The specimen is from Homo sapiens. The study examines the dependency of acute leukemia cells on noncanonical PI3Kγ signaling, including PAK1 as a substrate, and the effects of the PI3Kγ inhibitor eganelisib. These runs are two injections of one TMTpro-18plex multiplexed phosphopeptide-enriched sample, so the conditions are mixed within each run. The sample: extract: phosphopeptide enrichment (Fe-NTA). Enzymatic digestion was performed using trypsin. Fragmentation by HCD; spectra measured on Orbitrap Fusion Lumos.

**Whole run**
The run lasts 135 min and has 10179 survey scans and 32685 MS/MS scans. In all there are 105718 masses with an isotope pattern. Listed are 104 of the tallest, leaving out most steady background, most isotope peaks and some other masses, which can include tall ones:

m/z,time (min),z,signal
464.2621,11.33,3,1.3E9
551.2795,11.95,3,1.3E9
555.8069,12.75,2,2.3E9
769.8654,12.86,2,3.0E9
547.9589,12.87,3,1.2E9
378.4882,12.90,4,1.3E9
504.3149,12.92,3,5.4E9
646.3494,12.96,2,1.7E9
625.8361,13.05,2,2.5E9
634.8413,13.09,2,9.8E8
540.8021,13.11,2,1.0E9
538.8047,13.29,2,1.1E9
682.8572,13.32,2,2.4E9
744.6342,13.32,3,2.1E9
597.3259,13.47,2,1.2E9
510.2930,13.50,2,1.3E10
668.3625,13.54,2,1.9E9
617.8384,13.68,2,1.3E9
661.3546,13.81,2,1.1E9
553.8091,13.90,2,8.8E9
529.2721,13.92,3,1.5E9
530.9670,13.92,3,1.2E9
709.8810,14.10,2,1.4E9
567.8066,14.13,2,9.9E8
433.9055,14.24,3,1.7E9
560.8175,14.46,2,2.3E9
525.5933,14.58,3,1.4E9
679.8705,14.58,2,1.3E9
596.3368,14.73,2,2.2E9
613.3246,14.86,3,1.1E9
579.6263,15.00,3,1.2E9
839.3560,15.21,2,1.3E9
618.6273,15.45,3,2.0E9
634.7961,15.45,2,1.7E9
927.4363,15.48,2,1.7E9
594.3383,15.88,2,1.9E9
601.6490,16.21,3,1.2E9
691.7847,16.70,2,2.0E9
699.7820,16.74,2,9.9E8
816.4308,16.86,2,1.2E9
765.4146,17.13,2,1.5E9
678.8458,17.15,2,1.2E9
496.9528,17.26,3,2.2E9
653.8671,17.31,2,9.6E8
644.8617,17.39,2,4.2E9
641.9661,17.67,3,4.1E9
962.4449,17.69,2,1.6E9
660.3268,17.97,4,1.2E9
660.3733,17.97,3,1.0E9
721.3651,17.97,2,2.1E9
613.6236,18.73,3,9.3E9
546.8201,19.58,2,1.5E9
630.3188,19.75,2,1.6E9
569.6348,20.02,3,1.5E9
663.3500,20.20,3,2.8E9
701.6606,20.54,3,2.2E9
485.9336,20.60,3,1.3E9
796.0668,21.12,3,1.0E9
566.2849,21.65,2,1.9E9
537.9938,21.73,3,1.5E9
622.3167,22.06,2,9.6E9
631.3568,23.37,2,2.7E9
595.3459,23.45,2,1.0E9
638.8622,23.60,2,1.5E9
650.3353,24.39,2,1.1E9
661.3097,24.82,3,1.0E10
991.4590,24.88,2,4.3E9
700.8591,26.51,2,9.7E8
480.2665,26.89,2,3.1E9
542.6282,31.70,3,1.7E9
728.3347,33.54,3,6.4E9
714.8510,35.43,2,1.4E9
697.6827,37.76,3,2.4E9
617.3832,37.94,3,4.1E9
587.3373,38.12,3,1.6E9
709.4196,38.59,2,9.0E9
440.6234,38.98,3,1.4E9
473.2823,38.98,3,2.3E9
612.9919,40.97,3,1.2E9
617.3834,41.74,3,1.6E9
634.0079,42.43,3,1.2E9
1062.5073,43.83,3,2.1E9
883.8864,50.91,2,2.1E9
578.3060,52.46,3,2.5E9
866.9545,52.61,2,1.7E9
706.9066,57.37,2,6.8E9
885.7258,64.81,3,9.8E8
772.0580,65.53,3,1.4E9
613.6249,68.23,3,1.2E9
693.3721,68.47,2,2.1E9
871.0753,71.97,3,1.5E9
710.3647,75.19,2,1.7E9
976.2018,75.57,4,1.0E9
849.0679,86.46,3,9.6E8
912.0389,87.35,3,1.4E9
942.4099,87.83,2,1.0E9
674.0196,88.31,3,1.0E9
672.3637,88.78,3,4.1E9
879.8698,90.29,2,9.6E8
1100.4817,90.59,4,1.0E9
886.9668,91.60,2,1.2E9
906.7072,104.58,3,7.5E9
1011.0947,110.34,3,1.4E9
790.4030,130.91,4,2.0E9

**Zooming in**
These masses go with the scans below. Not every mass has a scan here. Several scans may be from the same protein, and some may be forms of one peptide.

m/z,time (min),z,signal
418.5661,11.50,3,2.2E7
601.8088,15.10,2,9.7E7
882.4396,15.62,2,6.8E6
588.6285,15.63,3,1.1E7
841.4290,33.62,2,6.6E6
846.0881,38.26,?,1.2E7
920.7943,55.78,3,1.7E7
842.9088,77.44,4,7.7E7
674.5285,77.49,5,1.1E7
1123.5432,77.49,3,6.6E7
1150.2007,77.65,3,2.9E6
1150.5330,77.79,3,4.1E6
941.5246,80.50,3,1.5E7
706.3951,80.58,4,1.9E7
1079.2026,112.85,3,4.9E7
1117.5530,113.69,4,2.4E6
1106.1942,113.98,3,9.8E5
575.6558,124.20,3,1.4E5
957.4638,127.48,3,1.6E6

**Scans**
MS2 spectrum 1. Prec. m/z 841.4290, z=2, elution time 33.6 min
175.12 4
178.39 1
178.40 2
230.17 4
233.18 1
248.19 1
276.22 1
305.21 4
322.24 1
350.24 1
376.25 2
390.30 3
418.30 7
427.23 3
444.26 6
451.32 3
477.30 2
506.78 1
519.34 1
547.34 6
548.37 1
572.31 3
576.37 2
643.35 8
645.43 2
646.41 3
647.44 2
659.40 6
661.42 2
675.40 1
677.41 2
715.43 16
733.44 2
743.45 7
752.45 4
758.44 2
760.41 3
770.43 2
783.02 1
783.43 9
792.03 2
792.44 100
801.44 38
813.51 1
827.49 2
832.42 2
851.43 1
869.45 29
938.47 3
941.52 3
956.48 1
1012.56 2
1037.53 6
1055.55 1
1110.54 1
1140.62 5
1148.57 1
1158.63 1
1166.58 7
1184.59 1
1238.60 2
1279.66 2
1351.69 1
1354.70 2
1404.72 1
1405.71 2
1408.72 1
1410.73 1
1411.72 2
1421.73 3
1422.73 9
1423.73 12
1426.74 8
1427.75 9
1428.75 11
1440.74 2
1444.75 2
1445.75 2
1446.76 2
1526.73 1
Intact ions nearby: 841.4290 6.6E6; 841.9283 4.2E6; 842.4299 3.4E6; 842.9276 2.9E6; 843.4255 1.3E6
Peaks accounted for: 175.12 [y(1)] | 444.26 [y(4)] | 572.31 [y(5)] | 643.35 [y(6)] | 869.45 [y(8)] | 418.30 [b(1)] | 547.34 [b(2)] | 646.41 [b(3)] | 1110.54 [b(7)] | 1238.60 [b(8)] | 427.23 [y(4)-NH3] | 851.43 [y(8)-H2O] | 938.47 [y(9)-H3PO4] | 1037.53 [y(10)-H3PO4] | 1166.58 [y(11)-H3PO4] | 715.43 [b(4)-H3PO4] | 941.52 [b(6)-H3PO4] | 1012.56 [b(7)-H3PO4] | 1140.62 [b(8)-H3PO4] | 390.30 [a(1)] | 519.34 [a(2)] | 792.44 [precursor-H3PO4^2] | 832.42 [precursor-H2O^2] | 305.21 [tag ion]
Top candidate: [TMTpro]-LEVS[Phospho]PEAQPTAR
Conf.: 99%

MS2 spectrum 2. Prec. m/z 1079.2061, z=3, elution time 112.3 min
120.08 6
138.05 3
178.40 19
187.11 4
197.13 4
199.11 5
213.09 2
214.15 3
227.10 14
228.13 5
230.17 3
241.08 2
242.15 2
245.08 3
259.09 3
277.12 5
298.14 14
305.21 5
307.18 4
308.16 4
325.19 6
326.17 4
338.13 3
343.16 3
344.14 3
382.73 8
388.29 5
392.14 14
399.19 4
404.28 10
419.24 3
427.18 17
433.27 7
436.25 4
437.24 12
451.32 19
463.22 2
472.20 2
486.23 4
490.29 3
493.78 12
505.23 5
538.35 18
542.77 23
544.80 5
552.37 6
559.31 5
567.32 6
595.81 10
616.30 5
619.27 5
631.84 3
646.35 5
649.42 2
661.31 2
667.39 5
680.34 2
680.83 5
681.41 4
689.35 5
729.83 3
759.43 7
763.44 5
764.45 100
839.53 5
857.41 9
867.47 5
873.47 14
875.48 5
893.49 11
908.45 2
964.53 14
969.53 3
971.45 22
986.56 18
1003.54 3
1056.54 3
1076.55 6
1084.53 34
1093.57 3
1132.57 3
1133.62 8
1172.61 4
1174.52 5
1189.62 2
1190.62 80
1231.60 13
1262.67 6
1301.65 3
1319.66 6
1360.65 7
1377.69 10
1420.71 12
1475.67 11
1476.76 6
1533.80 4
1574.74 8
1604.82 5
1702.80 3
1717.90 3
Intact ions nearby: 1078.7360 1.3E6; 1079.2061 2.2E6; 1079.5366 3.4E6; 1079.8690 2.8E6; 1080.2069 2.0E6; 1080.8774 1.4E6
Peaks accounted for: 451.32 [y(1)] | 538.35 [y(2)] | 667.39 [y(3)] | 764.45 [y(4)] | 382.73 [y(4)^2] | 893.49 [y(5)] | 964.53 [y(6)] | 1093.57 [y(7)] | 1190.62 [y(8)] | 595.81 [y(8)^2] | 1319.66 [y(9)] | 1420.71 [y(10)] | 1533.80 [y(11)] | 433.27 [b(1)] | 490.29 [b(2)] | 857.41 [b(5)] | 971.45 [b(6)] | 1084.53 [b(7)] | 1231.60 [b(8)] | 1360.65 [b(9)] | 1475.67 [b(10)] | 1574.74 [b(11)] | 1702.80 [b(12)] | 875.48 [y(5)-H2O] | 1172.61 [y(8)-H2O] | 1301.65 [y(9)-H2O] | 559.31 [b(3)-H3PO4] | 646.35 [b(4)-H3PO4] | 759.43 [b(5)-H3PO4] | 873.47 [b(6)-H3PO4] | 986.56 [b(7)-H3PO4] | 1133.62 [b(8)-H3PO4] | 1262.67 [b(9)-H3PO4] | 1377.69 [b(10)-H3PO4] | 1476.76 [b(11)-H3PO4] | 1604.82 [b(12)-H3PO4] | 1717.90 [b(13)-H3PO4] | 1056.54 [a(7)] | 199.11 [int EP-CO] | 214.15 [int QI-CO] | 227.10 [int EP] | 228.13 [int LN] | 242.15 [int QI] | 245.08 [int ED] | 277.12 [int FE] | 298.14 [int PEA] | 343.16 [int DVQ] | 344.14 [int EDV] | 392.14 [int FED] | 427.18 [int EPEA] | 472.20 [int EDVQ] | 505.23 [int LFED] | 120.08 [imm(F)] | 305.21 [tag ion]
Top candidate: [TMTpro]-QGS[Phospho]SLNLFEDVQITEPEAEPESK[TMTpro]
Conf.: 80%
Other possibilities: [TMTpro]-QGSS[Phospho]LNLFEDVQITEPEAEPESK[TMTpro] (15%)
The fragments leave the site open.

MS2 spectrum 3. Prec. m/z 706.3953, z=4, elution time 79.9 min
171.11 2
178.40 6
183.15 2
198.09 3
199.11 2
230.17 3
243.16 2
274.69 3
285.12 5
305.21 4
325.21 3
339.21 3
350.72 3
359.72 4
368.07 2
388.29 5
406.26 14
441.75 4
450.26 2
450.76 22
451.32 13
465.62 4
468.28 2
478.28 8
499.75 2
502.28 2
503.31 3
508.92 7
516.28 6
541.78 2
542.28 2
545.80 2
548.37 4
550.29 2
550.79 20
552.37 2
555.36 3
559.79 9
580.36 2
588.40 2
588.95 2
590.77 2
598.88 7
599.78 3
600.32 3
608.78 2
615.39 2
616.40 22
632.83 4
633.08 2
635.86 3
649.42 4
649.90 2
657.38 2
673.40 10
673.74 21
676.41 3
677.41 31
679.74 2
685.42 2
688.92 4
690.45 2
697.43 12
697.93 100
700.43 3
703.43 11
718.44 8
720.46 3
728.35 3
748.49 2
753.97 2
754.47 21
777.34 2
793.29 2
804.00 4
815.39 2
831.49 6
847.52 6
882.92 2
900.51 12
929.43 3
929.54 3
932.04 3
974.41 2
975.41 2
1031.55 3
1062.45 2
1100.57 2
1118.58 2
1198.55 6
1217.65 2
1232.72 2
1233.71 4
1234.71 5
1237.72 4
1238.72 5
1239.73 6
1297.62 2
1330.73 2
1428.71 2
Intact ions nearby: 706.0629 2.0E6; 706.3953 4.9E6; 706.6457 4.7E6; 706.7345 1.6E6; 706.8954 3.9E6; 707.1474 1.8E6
Peaks accounted for: 451.32 [y(1)] | 580.36 [y(2)] | 677.41 [y(3)] | 339.21 [y(3)^2] | 555.36 [y(4)^2] | 598.88 [y(5)^2] | 697.93 [y(7)^2] | 465.62 [y(7)^3] | 754.47 [y(8)^2] | 804.00 [y(9)^2] | 847.52 [y(10)^2] | 406.26 [b(1)] | 503.31 [b(2)] | 616.40 [b(3)] | 703.43 [b(4)] | 831.49 [b(5)] | 1428.71 [b(10)] | 688.92 [y(7)-H2O^2] | 685.42 [b(4)-H2O] | 900.51 [b(6)-H3PO4] | 1031.55 [b(7)-H3PO4] | 1118.58 [b(8)-H3PO4] | 1198.55 [b(8)-H2O] | 1217.65 [b(9)-H3PO4] | 1297.62 [b(9)-H2O] | 1330.73 [b(10)-H3PO4] | 588.40 [a(3)] | 171.11 [int PT-CO] | 199.11 [int PT] | 718.44 [int PTSK[TMTpro]] | 305.21 [tag ion]
Top candidate: [TMTpro]-TPLSQS[Phospho]MSVLPTSK[TMTpro]PEK[TMTpro]
Conf.: 99%

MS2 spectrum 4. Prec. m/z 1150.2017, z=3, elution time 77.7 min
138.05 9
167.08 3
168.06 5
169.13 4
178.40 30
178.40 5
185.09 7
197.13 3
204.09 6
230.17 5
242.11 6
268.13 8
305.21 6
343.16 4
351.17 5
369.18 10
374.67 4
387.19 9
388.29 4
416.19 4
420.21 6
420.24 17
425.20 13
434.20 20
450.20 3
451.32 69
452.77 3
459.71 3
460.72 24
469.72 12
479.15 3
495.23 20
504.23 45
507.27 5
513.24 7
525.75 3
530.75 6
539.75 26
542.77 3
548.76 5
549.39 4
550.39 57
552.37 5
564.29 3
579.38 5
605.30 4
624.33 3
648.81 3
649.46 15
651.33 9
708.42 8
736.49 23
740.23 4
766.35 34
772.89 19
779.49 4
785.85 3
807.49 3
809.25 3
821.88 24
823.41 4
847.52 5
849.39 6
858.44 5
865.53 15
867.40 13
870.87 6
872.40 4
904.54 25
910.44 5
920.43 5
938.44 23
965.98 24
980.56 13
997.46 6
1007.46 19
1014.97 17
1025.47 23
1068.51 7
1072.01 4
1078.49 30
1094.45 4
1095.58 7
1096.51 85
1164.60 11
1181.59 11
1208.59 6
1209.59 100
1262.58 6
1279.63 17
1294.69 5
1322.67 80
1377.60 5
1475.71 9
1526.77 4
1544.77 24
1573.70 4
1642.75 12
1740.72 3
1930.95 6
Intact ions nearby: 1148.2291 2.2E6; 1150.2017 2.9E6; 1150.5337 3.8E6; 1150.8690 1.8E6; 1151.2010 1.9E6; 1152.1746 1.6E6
Peaks accounted for: 451.32 [y(1)] | 550.39 [y(2)] | 649.46 [y(3)] | 736.49 [y(4)] | 865.53 [y(5)] | 980.56 [y(6)] | 1095.58 [y(7)] | 1262.58 [y(8)] | 1377.60 [y(9)] | 1740.72 [y(12)] | 870.87 [y(12)^2] | 420.24 [b(1)] | 507.27 [b(2)] | 564.29 [b(3)] | 651.33 [b(4)] | 766.35 [b(5)] | 867.40 [b(6)] | 938.44 [b(7)] | 1025.47 [b(8)] | 1096.51 [b(9)] | 1209.59 [b(10)] | 1322.67 [b(11)] | 847.52 [y(5)-H2O] | 1164.60 [y(8)-H3PO4] | 1279.63 [y(9)-H3PO4] | 1642.75 [y(12)-H3PO4] | 821.88 [y(12)-H3PO4^2] | 872.40 [y(13)-H3PO4^2] | 1014.97 [y(16)-H3PO4^2] | 849.39 [b(6)-H2O] | 920.43 [b(7)-H2O] | 1007.46 [b(8)-H2O] | 1078.49 [b(9)-H2O] | 910.44 [a(7)] | 1068.51 [a(9)] | 1181.59 [a(10)] | 167.08 [int PS-H2O] | 185.09 [int PS] | 387.19 [int PSTT] | 479.15 [int PS[Phospho]VD] | 305.21 [tag ion]
Top candidate: [TMTpro]-DSGSDTASAIIPSTTPS[Phospho]VDS[Phospho]DDESVVK[TMTpro]
Conf.: 99%

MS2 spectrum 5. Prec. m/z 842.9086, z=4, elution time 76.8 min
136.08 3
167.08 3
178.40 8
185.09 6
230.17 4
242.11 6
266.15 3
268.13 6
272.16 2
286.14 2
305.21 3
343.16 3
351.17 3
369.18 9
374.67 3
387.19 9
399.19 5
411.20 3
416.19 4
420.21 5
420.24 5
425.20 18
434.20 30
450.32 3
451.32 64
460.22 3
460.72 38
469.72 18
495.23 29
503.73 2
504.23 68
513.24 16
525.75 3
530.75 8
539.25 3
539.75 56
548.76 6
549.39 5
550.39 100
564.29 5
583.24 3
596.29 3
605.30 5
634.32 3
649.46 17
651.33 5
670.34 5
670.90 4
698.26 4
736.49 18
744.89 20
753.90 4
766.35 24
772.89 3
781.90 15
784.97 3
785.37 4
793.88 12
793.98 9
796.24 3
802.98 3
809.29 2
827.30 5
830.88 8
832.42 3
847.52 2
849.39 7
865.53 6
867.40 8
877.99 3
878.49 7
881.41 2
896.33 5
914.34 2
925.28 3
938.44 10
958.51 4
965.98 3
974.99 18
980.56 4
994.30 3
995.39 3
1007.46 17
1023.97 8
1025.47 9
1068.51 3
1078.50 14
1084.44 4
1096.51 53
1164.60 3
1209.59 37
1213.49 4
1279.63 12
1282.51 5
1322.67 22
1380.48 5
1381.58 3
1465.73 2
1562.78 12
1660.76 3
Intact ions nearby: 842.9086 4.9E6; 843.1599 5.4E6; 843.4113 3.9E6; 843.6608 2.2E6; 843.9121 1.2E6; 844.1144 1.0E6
Compared with scan 4, the neutral mass is about 79.98 Da lighter. Shared peaks include that scan's b(10), b(11), y(1), y(2), y(3), y(4), y(5) and y(6). Shifted by that mass, divided by the ion's charge: that scan's y(12) to 1660.76, y(12)^2 to 830.88.
Peaks accounted for: 451.32 [y(1)] | 550.39 [y(2)] | 649.46 [y(3)] | 736.49 [y(4)] | 865.53 [y(5)] | 980.56 [y(6)] | 1660.76 [y(12)] | 830.88 [y(12)^2] | 881.41 [y(13)^2] | 1023.97 [y(16)^2] | 420.24 [b(1)] | 564.29 [b(3)] | 651.33 [b(4)] | 766.35 [b(5)] | 867.40 [b(6)] | 938.44 [b(7)] | 1025.47 [b(8)] | 1096.51 [b(9)] | 1209.59 [b(10)] | 1322.67 [b(11)] | 847.52 [y(5)-H2O] | 1164.60 [y(8)-H3PO4] | 1279.63 [y(9)-H3PO4] | 1465.73 [y(11)-H3PO4] | 1562.78 [y(12)-H3PO4] | 781.90 [y(12)-H3PO4^2] | 832.42 [y(13)-H3PO4^2] | 974.99 [y(16)-H3PO4^2] | 849.39 [b(6)-H2O] | 1007.46 [b(8)-H2O] | 1078.50 [b(9)-H2O] | 1068.51 [a(9)] | 167.08 [int PS-H2O] | 185.09 [int PS] | 268.13 [int PST-H2O] | 272.16 [int SAI] | 286.14 [int PST] | 387.19 [int PSTT] | 399.19 [int PSVD] | 305.21 [tag ion]
Top candidate: [TMTpro]-DSGSDTASAIIPSTTPSVDS[Phospho]DDESVVK[TMTpro]
Conf.: 90%
Other possibilities: [TMTpro]-DSGSDTASAIIPSTTPS[Phospho]VDSDDESVVK[TMTpro] (10%)
The fragments leave the site open.

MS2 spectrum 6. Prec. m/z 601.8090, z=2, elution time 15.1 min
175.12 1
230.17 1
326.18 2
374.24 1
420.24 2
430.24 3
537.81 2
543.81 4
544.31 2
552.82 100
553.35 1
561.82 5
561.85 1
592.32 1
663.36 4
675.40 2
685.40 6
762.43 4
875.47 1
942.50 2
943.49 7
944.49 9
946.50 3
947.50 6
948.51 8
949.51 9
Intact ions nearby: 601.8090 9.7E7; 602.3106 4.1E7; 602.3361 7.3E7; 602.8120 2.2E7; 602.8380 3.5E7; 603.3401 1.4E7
Peaks accounted for: 175.12 [y(1)] | 420.24 [b(1)] | 592.32 [b(3)] | 663.36 [b(4)] | 762.43 [b(5)] | 685.40 [y(7)-H3PO4] | 552.82 [precursor-H3PO4^2]
Top candidate: [TMTpro]-DTAAVVS[Phospho]R
Conf.: 99%

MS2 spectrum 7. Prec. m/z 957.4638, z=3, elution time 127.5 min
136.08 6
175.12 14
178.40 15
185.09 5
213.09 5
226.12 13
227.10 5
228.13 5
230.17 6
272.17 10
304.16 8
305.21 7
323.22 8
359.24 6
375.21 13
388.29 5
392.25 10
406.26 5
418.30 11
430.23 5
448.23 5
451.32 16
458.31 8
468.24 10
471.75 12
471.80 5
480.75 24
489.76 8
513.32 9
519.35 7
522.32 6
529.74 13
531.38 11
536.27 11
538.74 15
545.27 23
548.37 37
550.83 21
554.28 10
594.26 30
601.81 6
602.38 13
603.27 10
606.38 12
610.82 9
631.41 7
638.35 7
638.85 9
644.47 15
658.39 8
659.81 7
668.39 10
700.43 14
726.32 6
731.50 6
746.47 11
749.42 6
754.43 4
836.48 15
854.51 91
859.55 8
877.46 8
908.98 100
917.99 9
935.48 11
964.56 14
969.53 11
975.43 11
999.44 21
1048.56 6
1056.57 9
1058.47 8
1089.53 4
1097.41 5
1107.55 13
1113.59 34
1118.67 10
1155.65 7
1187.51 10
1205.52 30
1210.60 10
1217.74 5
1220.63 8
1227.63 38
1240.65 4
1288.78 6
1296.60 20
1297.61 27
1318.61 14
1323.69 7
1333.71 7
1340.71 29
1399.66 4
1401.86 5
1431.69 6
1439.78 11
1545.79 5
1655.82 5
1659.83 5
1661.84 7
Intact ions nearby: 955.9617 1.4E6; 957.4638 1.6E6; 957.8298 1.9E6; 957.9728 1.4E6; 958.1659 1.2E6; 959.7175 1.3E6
Peaks accounted for: 175.12 [y(1)] | 304.16 [y(2)] | 1097.41 [y(9)] | 392.25 [b(1)] | 602.38 [b(3)] | 749.42 [b(4)] | 935.48 [b(6)] | 1048.56 [b(7)] | 999.44 [y(9)-H3PO4] | 1296.60 [y(12)-H3PO4] | 305.21 [tag ion] | 1297.61 [y(12)-H3PO4+i]
Top candidate: [TMTpro]-SPIM[Oxidation]ADLNLSLPSIPEVAS[Phospho]DDER with an M+1 precursor
Conf.: 60%
Other possibilities: [TMTpro]-SPIM[Oxidation]ADLN[Deamidated]LSLPSIPEVAS[Phospho]DDER (30%)
The 1 Da shift has two readings: isotope or deamidation.

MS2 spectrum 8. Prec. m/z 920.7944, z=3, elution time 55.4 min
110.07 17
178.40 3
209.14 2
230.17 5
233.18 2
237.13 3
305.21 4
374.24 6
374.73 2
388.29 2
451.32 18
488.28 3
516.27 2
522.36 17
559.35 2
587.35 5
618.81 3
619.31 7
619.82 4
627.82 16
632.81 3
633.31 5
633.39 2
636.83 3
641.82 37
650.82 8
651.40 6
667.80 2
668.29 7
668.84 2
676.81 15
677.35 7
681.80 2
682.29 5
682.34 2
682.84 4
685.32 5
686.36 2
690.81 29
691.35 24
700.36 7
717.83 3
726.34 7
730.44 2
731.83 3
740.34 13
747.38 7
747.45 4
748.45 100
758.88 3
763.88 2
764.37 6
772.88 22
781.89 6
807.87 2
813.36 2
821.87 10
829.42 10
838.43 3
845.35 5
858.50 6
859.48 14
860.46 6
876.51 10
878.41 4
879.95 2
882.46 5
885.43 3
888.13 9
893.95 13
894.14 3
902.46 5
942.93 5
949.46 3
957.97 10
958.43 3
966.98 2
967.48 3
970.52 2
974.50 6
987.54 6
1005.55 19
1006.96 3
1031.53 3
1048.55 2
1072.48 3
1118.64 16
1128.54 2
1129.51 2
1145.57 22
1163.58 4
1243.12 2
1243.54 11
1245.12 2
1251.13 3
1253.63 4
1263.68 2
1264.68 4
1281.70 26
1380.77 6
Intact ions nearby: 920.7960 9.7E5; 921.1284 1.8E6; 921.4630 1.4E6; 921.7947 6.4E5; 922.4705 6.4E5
Peaks accounted for: 451.32 [y(1)] | 522.36 [y(2)] | 651.40 [y(3)] | 748.45 [y(4)] | 374.73 [y(4)^2] | 876.51 [y(5)] | 1005.55 [y(6)] | 1118.64 [y(7)] | 1281.70 [y(8)] | 1380.77 [y(9)] | 685.32 [b(3)] | 845.35 [b(4)] | 958.43 [b(5)] | 1072.48 [b(6)] | 1129.51 [b(7)] | 1243.54 [b(8)] | 690.81 [b(9)^2] | 740.34 [b(10)^2] | 821.87 [b(11)^2] | 878.41 [b(12)^2] | 942.93 [b(13)^2] | 1006.96 [b(14)^2] | 633.39 [y(3)-H2O] | 730.44 [y(4)-H2O] | 858.50 [y(5)-H2O] | 859.48 [y(5)-NH3] | 987.54 [y(6)-H2O] | 1263.68 [y(8)-H2O] | 1264.68 [y(8)-NH3] | 488.28 [b(2)-H3PO4] | 587.35 [b(3)-H3PO4] | 668.29 [b(3)-NH3] | 747.38 [b(4)-H3PO4] | 860.46 [b(5)-H3PO4] | 974.50 [b(6)-H3PO4] | 1031.53 [b(7)-H3PO4] | 1145.57 [b(8)-H3PO4] | 641.82 [b(9)-H3PO4^2] | 681.80 [b(9)-H2O^2] | 682.29 [b(9)-NH3^2] | 691.35 [b(10)-H3PO4^2] | 731.83 [b(10)-NH3^2] | 772.88 [b(11)-H3PO4^2] | 813.36 [b(11)-NH3^2] | 829.42 [b(12)-H3PO4^2] | 893.95 [b(13)-H3PO4^2] | 957.97 [b(14)-H3PO4^2] | 888.13 [precursor-H3PO4^3] | 209.14 [int HV-CO] | 237.13 [int HV] | 110.07 [imm(H)] | 305.21 [tag ion]
Top candidate: [TMTpro]-S[Phospho]NVC[Carbamidomethyl]INGNHVYLEQPEAK[TMTpro]
Conf.: 99%

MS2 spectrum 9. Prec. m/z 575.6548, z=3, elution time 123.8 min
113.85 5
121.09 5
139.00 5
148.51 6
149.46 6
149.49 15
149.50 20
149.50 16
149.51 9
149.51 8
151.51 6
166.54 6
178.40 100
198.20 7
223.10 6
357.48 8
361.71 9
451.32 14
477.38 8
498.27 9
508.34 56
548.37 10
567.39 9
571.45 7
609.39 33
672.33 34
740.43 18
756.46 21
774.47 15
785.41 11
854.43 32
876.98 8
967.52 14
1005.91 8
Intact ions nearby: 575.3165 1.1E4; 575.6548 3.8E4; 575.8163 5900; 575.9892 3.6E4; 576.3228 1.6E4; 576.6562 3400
Peaks accounted for: 451.32 [y(1)] | 508.34 [y(2)] | 609.39 [y(3)] | 740.43 [y(4)] | 672.33 [b(3)] | 785.41 [b(4)] | 361.71 [y(4)-H2O^2] | 774.47 [b(5)-H3PO4] | 854.43 [b(5)-H2O] | 967.52 [b(6)-H2O]
Top candidate: [TMTpro]-SS[Phospho]LLSLMTGK[TMTpro]
Conf.: 50%
Other possibilities: [TMTpro]-S[Phospho]SLLSLMTGK[TMTpro] (45%)
The fragments leave the site open.

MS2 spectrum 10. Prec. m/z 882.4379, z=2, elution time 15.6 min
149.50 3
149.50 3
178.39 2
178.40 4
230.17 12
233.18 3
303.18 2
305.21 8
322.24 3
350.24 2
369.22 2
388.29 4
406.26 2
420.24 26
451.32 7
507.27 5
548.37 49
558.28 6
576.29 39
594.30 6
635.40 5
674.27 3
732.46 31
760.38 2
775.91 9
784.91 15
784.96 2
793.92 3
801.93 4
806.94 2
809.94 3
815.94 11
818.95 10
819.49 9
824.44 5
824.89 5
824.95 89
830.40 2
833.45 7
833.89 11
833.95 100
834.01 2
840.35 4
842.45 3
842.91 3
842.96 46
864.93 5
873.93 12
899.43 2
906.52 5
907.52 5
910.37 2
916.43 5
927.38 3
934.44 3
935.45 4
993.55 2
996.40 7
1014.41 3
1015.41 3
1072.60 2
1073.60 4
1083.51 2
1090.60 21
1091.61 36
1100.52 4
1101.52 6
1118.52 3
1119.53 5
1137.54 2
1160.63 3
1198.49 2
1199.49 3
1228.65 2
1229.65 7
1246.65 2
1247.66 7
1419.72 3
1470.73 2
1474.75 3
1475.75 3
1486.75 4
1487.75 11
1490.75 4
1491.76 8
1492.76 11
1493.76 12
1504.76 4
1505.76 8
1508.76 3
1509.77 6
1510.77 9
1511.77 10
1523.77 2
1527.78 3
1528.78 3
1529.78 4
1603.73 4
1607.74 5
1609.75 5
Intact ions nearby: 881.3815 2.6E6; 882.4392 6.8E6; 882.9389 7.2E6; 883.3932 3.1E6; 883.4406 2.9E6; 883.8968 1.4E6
Peaks accounted for: 451.32 [y(1)] | 548.37 [y(2)] | 635.40 [y(3)] | 732.46 [y(4)] | 819.49 [y(5)] | 906.52 [y(6)] | 993.55 [y(7)] | 1090.60 [y(8)] | 420.24 [b(1)] | 507.27 [b(2)] | 674.27 [b(3)] | 1072.60 [y(8)-H2O] | 1246.65 [y(10)-H3PO4] | 576.29 [b(3)-H3PO4] | 760.38 [b(5)-H3PO4] | 840.35 [b(5)-H2O] | 927.38 [b(6)-H2O] | 934.44 [b(7)-H3PO4] | 1014.41 [b(7)-H2O] | 1118.52 [b(9)-H3PO4] | 1198.49 [b(9)-H2O] | 833.45 [precursor-H3PO4^2] | 305.21 [tag ion] | 907.52 [y(6)+i] | 1015.41 [b(7)-H2O+i] | 1119.53 [b(9)-H3PO4+i] | 1199.49 [b(9)-H2O+i]
Top candidate: [TMTpro]-DSS[Phospho]PSSSPSPK[TMTpro]
Conf.: 99%

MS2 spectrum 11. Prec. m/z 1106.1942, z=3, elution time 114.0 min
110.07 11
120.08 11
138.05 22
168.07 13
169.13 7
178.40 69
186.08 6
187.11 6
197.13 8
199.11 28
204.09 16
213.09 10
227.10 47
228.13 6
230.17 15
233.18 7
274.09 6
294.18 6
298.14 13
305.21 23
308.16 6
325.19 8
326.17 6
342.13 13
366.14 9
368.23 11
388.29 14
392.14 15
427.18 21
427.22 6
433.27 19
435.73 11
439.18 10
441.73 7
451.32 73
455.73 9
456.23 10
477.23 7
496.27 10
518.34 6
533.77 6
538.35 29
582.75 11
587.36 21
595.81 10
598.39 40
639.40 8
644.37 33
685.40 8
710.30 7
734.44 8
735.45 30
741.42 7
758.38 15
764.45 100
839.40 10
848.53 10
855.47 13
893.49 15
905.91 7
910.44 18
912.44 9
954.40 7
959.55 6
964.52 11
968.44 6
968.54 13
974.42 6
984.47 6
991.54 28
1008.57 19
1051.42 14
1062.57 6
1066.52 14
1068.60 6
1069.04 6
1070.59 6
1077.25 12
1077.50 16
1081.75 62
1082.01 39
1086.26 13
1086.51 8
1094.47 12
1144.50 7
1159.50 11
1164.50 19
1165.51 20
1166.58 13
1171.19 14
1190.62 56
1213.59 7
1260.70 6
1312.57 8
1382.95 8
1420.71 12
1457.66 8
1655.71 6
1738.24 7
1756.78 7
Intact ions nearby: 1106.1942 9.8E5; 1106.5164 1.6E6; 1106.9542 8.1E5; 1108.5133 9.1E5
Peaks accounted for: 451.32 [y(1)] | 538.35 [y(2)] | 764.45 [y(4)] | 893.49 [y(5)] | 964.52 [y(6)] | 1190.62 [y(8)] | 595.81 [y(8)^2] | 1420.71 [y(10)] | 433.27 [b(1)] | 1051.42 [b(6)] | 1164.50 [b(7)] | 839.40 [b(5)-H3PO4] | 1066.52 [b(7)-H3PO4] | 1213.59 [b(8)-H3PO4] | 1457.66 [b(10)-H3PO4] | 298.14 [int PEA] | 392.14 [int FED] | 427.18 [int EPEA] | 120.08 [imm(F)] | 305.21 [tag ion] | 1165.51 [b(7)+i]
Top candidate: [TMTpro]-QGS[Phospho]S[Phospho]LNLFEDVQITEPEAEPESK[TMTpro] with an M+1 precursor
Conf.: 99%

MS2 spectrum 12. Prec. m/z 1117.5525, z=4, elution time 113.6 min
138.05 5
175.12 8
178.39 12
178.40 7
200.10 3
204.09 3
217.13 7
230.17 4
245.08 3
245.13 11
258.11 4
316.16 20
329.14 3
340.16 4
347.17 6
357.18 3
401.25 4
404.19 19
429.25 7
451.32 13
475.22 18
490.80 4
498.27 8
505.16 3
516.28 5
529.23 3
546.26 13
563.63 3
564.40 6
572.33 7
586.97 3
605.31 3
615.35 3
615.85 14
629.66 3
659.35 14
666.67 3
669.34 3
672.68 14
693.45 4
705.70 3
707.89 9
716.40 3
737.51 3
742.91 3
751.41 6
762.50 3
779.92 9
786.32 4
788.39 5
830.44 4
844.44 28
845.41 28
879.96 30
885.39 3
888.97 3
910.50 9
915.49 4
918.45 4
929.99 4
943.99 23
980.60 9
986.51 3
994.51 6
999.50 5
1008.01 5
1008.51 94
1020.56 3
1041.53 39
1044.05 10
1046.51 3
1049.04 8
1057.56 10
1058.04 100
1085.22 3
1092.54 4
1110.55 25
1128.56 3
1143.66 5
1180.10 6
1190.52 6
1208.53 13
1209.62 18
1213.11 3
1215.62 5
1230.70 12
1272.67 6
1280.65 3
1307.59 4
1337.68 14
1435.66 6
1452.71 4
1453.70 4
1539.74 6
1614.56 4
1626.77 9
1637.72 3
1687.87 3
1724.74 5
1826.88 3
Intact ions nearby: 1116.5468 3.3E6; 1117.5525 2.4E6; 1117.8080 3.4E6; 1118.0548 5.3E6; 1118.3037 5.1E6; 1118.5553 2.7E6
Peaks accounted for: 175.12 [y(1)] | 347.17 [y(3)] | 404.19 [y(4)] | 475.22 [y(5)] | 546.26 [y(6)] | 659.35 [y(7)] | 788.39 [y(8)] | 845.41 [y(9)] | 1041.53 [y(11)] | 1208.53 [y(12)] | 1307.59 [y(13)] | 1435.66 [y(15)] | 1637.72 [y(17)] | 1724.74 [y(18)] | 737.51 [b(1)] | 980.60 [b(3)] | 490.80 [b(3)^2] | 1143.66 [b(4)] | 572.33 [b(4)^2] | 1230.70 [b(5)] | 615.85 [b(5)^2] | 707.89 [b(7)^2] | 751.41 [b(8)^2] | 779.92 [b(9)^2] | 1687.87 [b(10)] | 844.44 [b(10)^2] | 879.96 [b(11)^2] | 943.99 [b(12)^2] | 1008.51 [b(13)^2] | 1058.04 [b(14)^2] | 1180.10 [b(16)^2] | 1215.62 [b(17)^2] | 1110.55 [y(12)-H3PO4] | 1190.52 [y(12)-H2O] | 1209.62 [y(13)-H3PO4] | 605.31 [y(13)-H3PO4^2] | 1280.65 [y(14)-H3PO4] | 1337.68 [y(15)-H3PO4] | 669.34 [y(15)-H3PO4^2] | 1452.71 [y(16)-H3PO4] | 1539.74 [y(17)-H3PO4] | 1626.77 [y(18)-H3PO4] | 1826.88 [y(20)-H3PO4] | 999.50 [b(13)-H2O^2] | 1049.04 [b(14)-H2O^2] | 200.10 [int AQ] | 217.13 [int PF-CO] | 245.13 [int PF] | 258.11 [int QE] | 316.16 [int PFA] | 329.14 [int EAQ] | 357.18 [int QEV] | 429.25 [int PFAL] | 516.28 [int PFALS] | 529.23 [int PSSGEA] | 1453.70 [y(16)-H3PO4+i]
Top candidate: [TMTpro]-K[TMTpro]QDYSPSSGEAQEVPFALSLSSDGAVS[Phospho]PVGELAAGGDR
Conf.: 99%

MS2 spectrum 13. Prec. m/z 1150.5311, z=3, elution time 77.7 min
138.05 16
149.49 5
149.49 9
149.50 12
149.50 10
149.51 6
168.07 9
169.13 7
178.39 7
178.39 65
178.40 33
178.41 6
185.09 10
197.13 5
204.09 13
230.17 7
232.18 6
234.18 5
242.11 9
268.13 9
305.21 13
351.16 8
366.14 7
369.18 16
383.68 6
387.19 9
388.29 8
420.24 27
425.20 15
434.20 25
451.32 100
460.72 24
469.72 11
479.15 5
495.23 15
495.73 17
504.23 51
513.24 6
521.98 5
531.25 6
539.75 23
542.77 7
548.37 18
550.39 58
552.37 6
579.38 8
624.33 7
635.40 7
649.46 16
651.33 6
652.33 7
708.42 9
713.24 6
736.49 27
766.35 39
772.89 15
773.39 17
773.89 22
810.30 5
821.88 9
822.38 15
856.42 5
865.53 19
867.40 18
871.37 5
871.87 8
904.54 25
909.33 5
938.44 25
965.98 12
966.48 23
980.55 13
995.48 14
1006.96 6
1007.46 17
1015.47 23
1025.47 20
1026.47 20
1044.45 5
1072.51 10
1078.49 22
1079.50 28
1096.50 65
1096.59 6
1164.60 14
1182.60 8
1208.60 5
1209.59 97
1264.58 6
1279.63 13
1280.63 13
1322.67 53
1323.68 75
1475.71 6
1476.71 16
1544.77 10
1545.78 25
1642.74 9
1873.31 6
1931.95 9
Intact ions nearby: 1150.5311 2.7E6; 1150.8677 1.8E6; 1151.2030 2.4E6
Peaks accounted for: 451.32 [y(1)] | 550.39 [y(2)] | 649.46 [y(3)] | 736.49 [y(4)] | 865.53 [y(5)] | 980.55 [y(6)] | 420.24 [b(1)] | 651.33 [b(4)] | 766.35 [b(5)] | 867.40 [b(6)] | 938.44 [b(7)] | 1025.47 [b(8)] | 1096.50 [b(9)] | 1209.59 [b(10)] | 1322.67 [b(11)] | 1164.60 [y(8)-H3PO4] | 1279.63 [y(9)-H3PO4] | 1642.74 [y(12)-H3PO4] | 821.88 [y(12)-H3PO4^2] | 1007.46 [b(8)-H2O] | 1078.49 [b(9)-H2O] | 387.19 [int PSTT] | 479.15 [int PS[Phospho]VD] | 305.21 [tag ion] | 652.33 [b(4)+i] | 822.38 [y(12)-H3PO4^2+i] | 1026.47 [b(8)+i] | 1079.50 [b(9)-H2O+i] | 1280.63 [y(9)-H3PO4+i] | 1323.68 [b(11)+i]
Top candidate: [TMTpro]-DSGSDTASAIIPSTTPS[Phospho]VDS[Phospho]DDESVVK[TMTpro] with an M+1 precursor
Conf.: 75%
Other possibilities: [TMTpro]-DSGSDTASAIIPSTT[Phospho]PSVDS[Phospho]DDESVVK[TMTpro] with an M+1 precursor (15%)
The fragments leave the site open.

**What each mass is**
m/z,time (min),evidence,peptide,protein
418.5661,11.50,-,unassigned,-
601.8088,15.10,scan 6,[TMTpro]-DTAAVVS[Phospho]R,RAB11FIP1
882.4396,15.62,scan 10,[TMTpro]-DSS[Phospho]PSSSPSPK[TMTpro],RAB11FIP1
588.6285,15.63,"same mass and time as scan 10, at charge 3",[TMTpro]-DSS[Phospho]PSSSPSPK[TMTpro],RAB11FIP1
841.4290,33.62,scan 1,[TMTpro]-LEVS[Phospho]PEAQPTAR,RAB11FIP1
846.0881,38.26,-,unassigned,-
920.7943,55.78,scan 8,[TMTpro]-S[Phospho]NVC[Carbamidomethyl]INGNHVYLEQPEAK[TMTpro],RAB11FIP1
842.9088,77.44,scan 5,[TMTpro]-DSGSDTASAIIPSTTPSVDS[Phospho]DDESVVK[TMTpro] (site uncertain),RAB11FIP1
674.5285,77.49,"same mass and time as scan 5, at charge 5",[TMTpro]-DSGSDTASAIIPSTTPSVDS[Phospho]DDESVVK[TMTpro] (site uncertain),RAB11FIP1
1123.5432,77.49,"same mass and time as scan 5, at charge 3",[TMTpro]-DSGSDTASAIIPSTTPSVDS[Phospho]DDESVVK[TMTpro] (site uncertain),RAB11FIP1
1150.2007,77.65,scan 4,[TMTpro]-DSGSDTASAIIPSTTPS[Phospho]VDS[Phospho]DDESVVK[TMTpro],RAB11FIP1
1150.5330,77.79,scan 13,[TMTpro]-DSGSDTASAIIPSTTPS[Phospho]VDS[Phospho]DDESVVK[TMTpro] with an M+1 precursor (site uncertain),RAB11FIP1
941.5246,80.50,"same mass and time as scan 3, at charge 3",[TMTpro]-TPLSQS[Phospho]MSVLPTSK[TMTpro]PEK[TMTpro],RAB11FIP1
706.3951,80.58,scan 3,[TMTpro]-TPLSQS[Phospho]MSVLPTSK[TMTpro]PEK[TMTpro],RAB11FIP1
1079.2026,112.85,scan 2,[TMTpro]-QGS[Phospho]SLNLFEDVQITEPEAEPESK[TMTpro] (site uncertain),RAB11FIP1
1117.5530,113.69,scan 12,[TMTpro]-K[TMTpro]QDYSPSSGEAQEVPFALSLSSDGAVS[Phospho]PVGELAAGGDR,RAB11FIP1
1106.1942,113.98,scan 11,[TMTpro]-QGS[Phospho]S[Phospho]LNLFEDVQITEPEAEPESK[TMTpro] with an M+1 precursor,RAB11FIP1
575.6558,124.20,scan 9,[TMTpro]-SS[Phospho]LLSLMTGK[TMTpro] (site uncertain),RAB11FIP1
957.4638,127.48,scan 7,[TMTpro]-SPIM[Oxidation]ADLNLSLPSIPEVAS[Phospho]DDER with an M+1 precursor (uncertain),RAB11FIP1

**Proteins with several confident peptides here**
- Scans 1, 2, 3, 4, 5, 6, 7, 8, 9, 10, 11, 12 and 13: 10 peptides of Rab11 family-interacting protein 1 (RAB11FIP1, Q6WKZ4). These scans cover residues 183-209, 229-245, 315-332, 337-347, 434-443, 490-520, 542-553, 713-750 and 949-971 of its 1283 residues.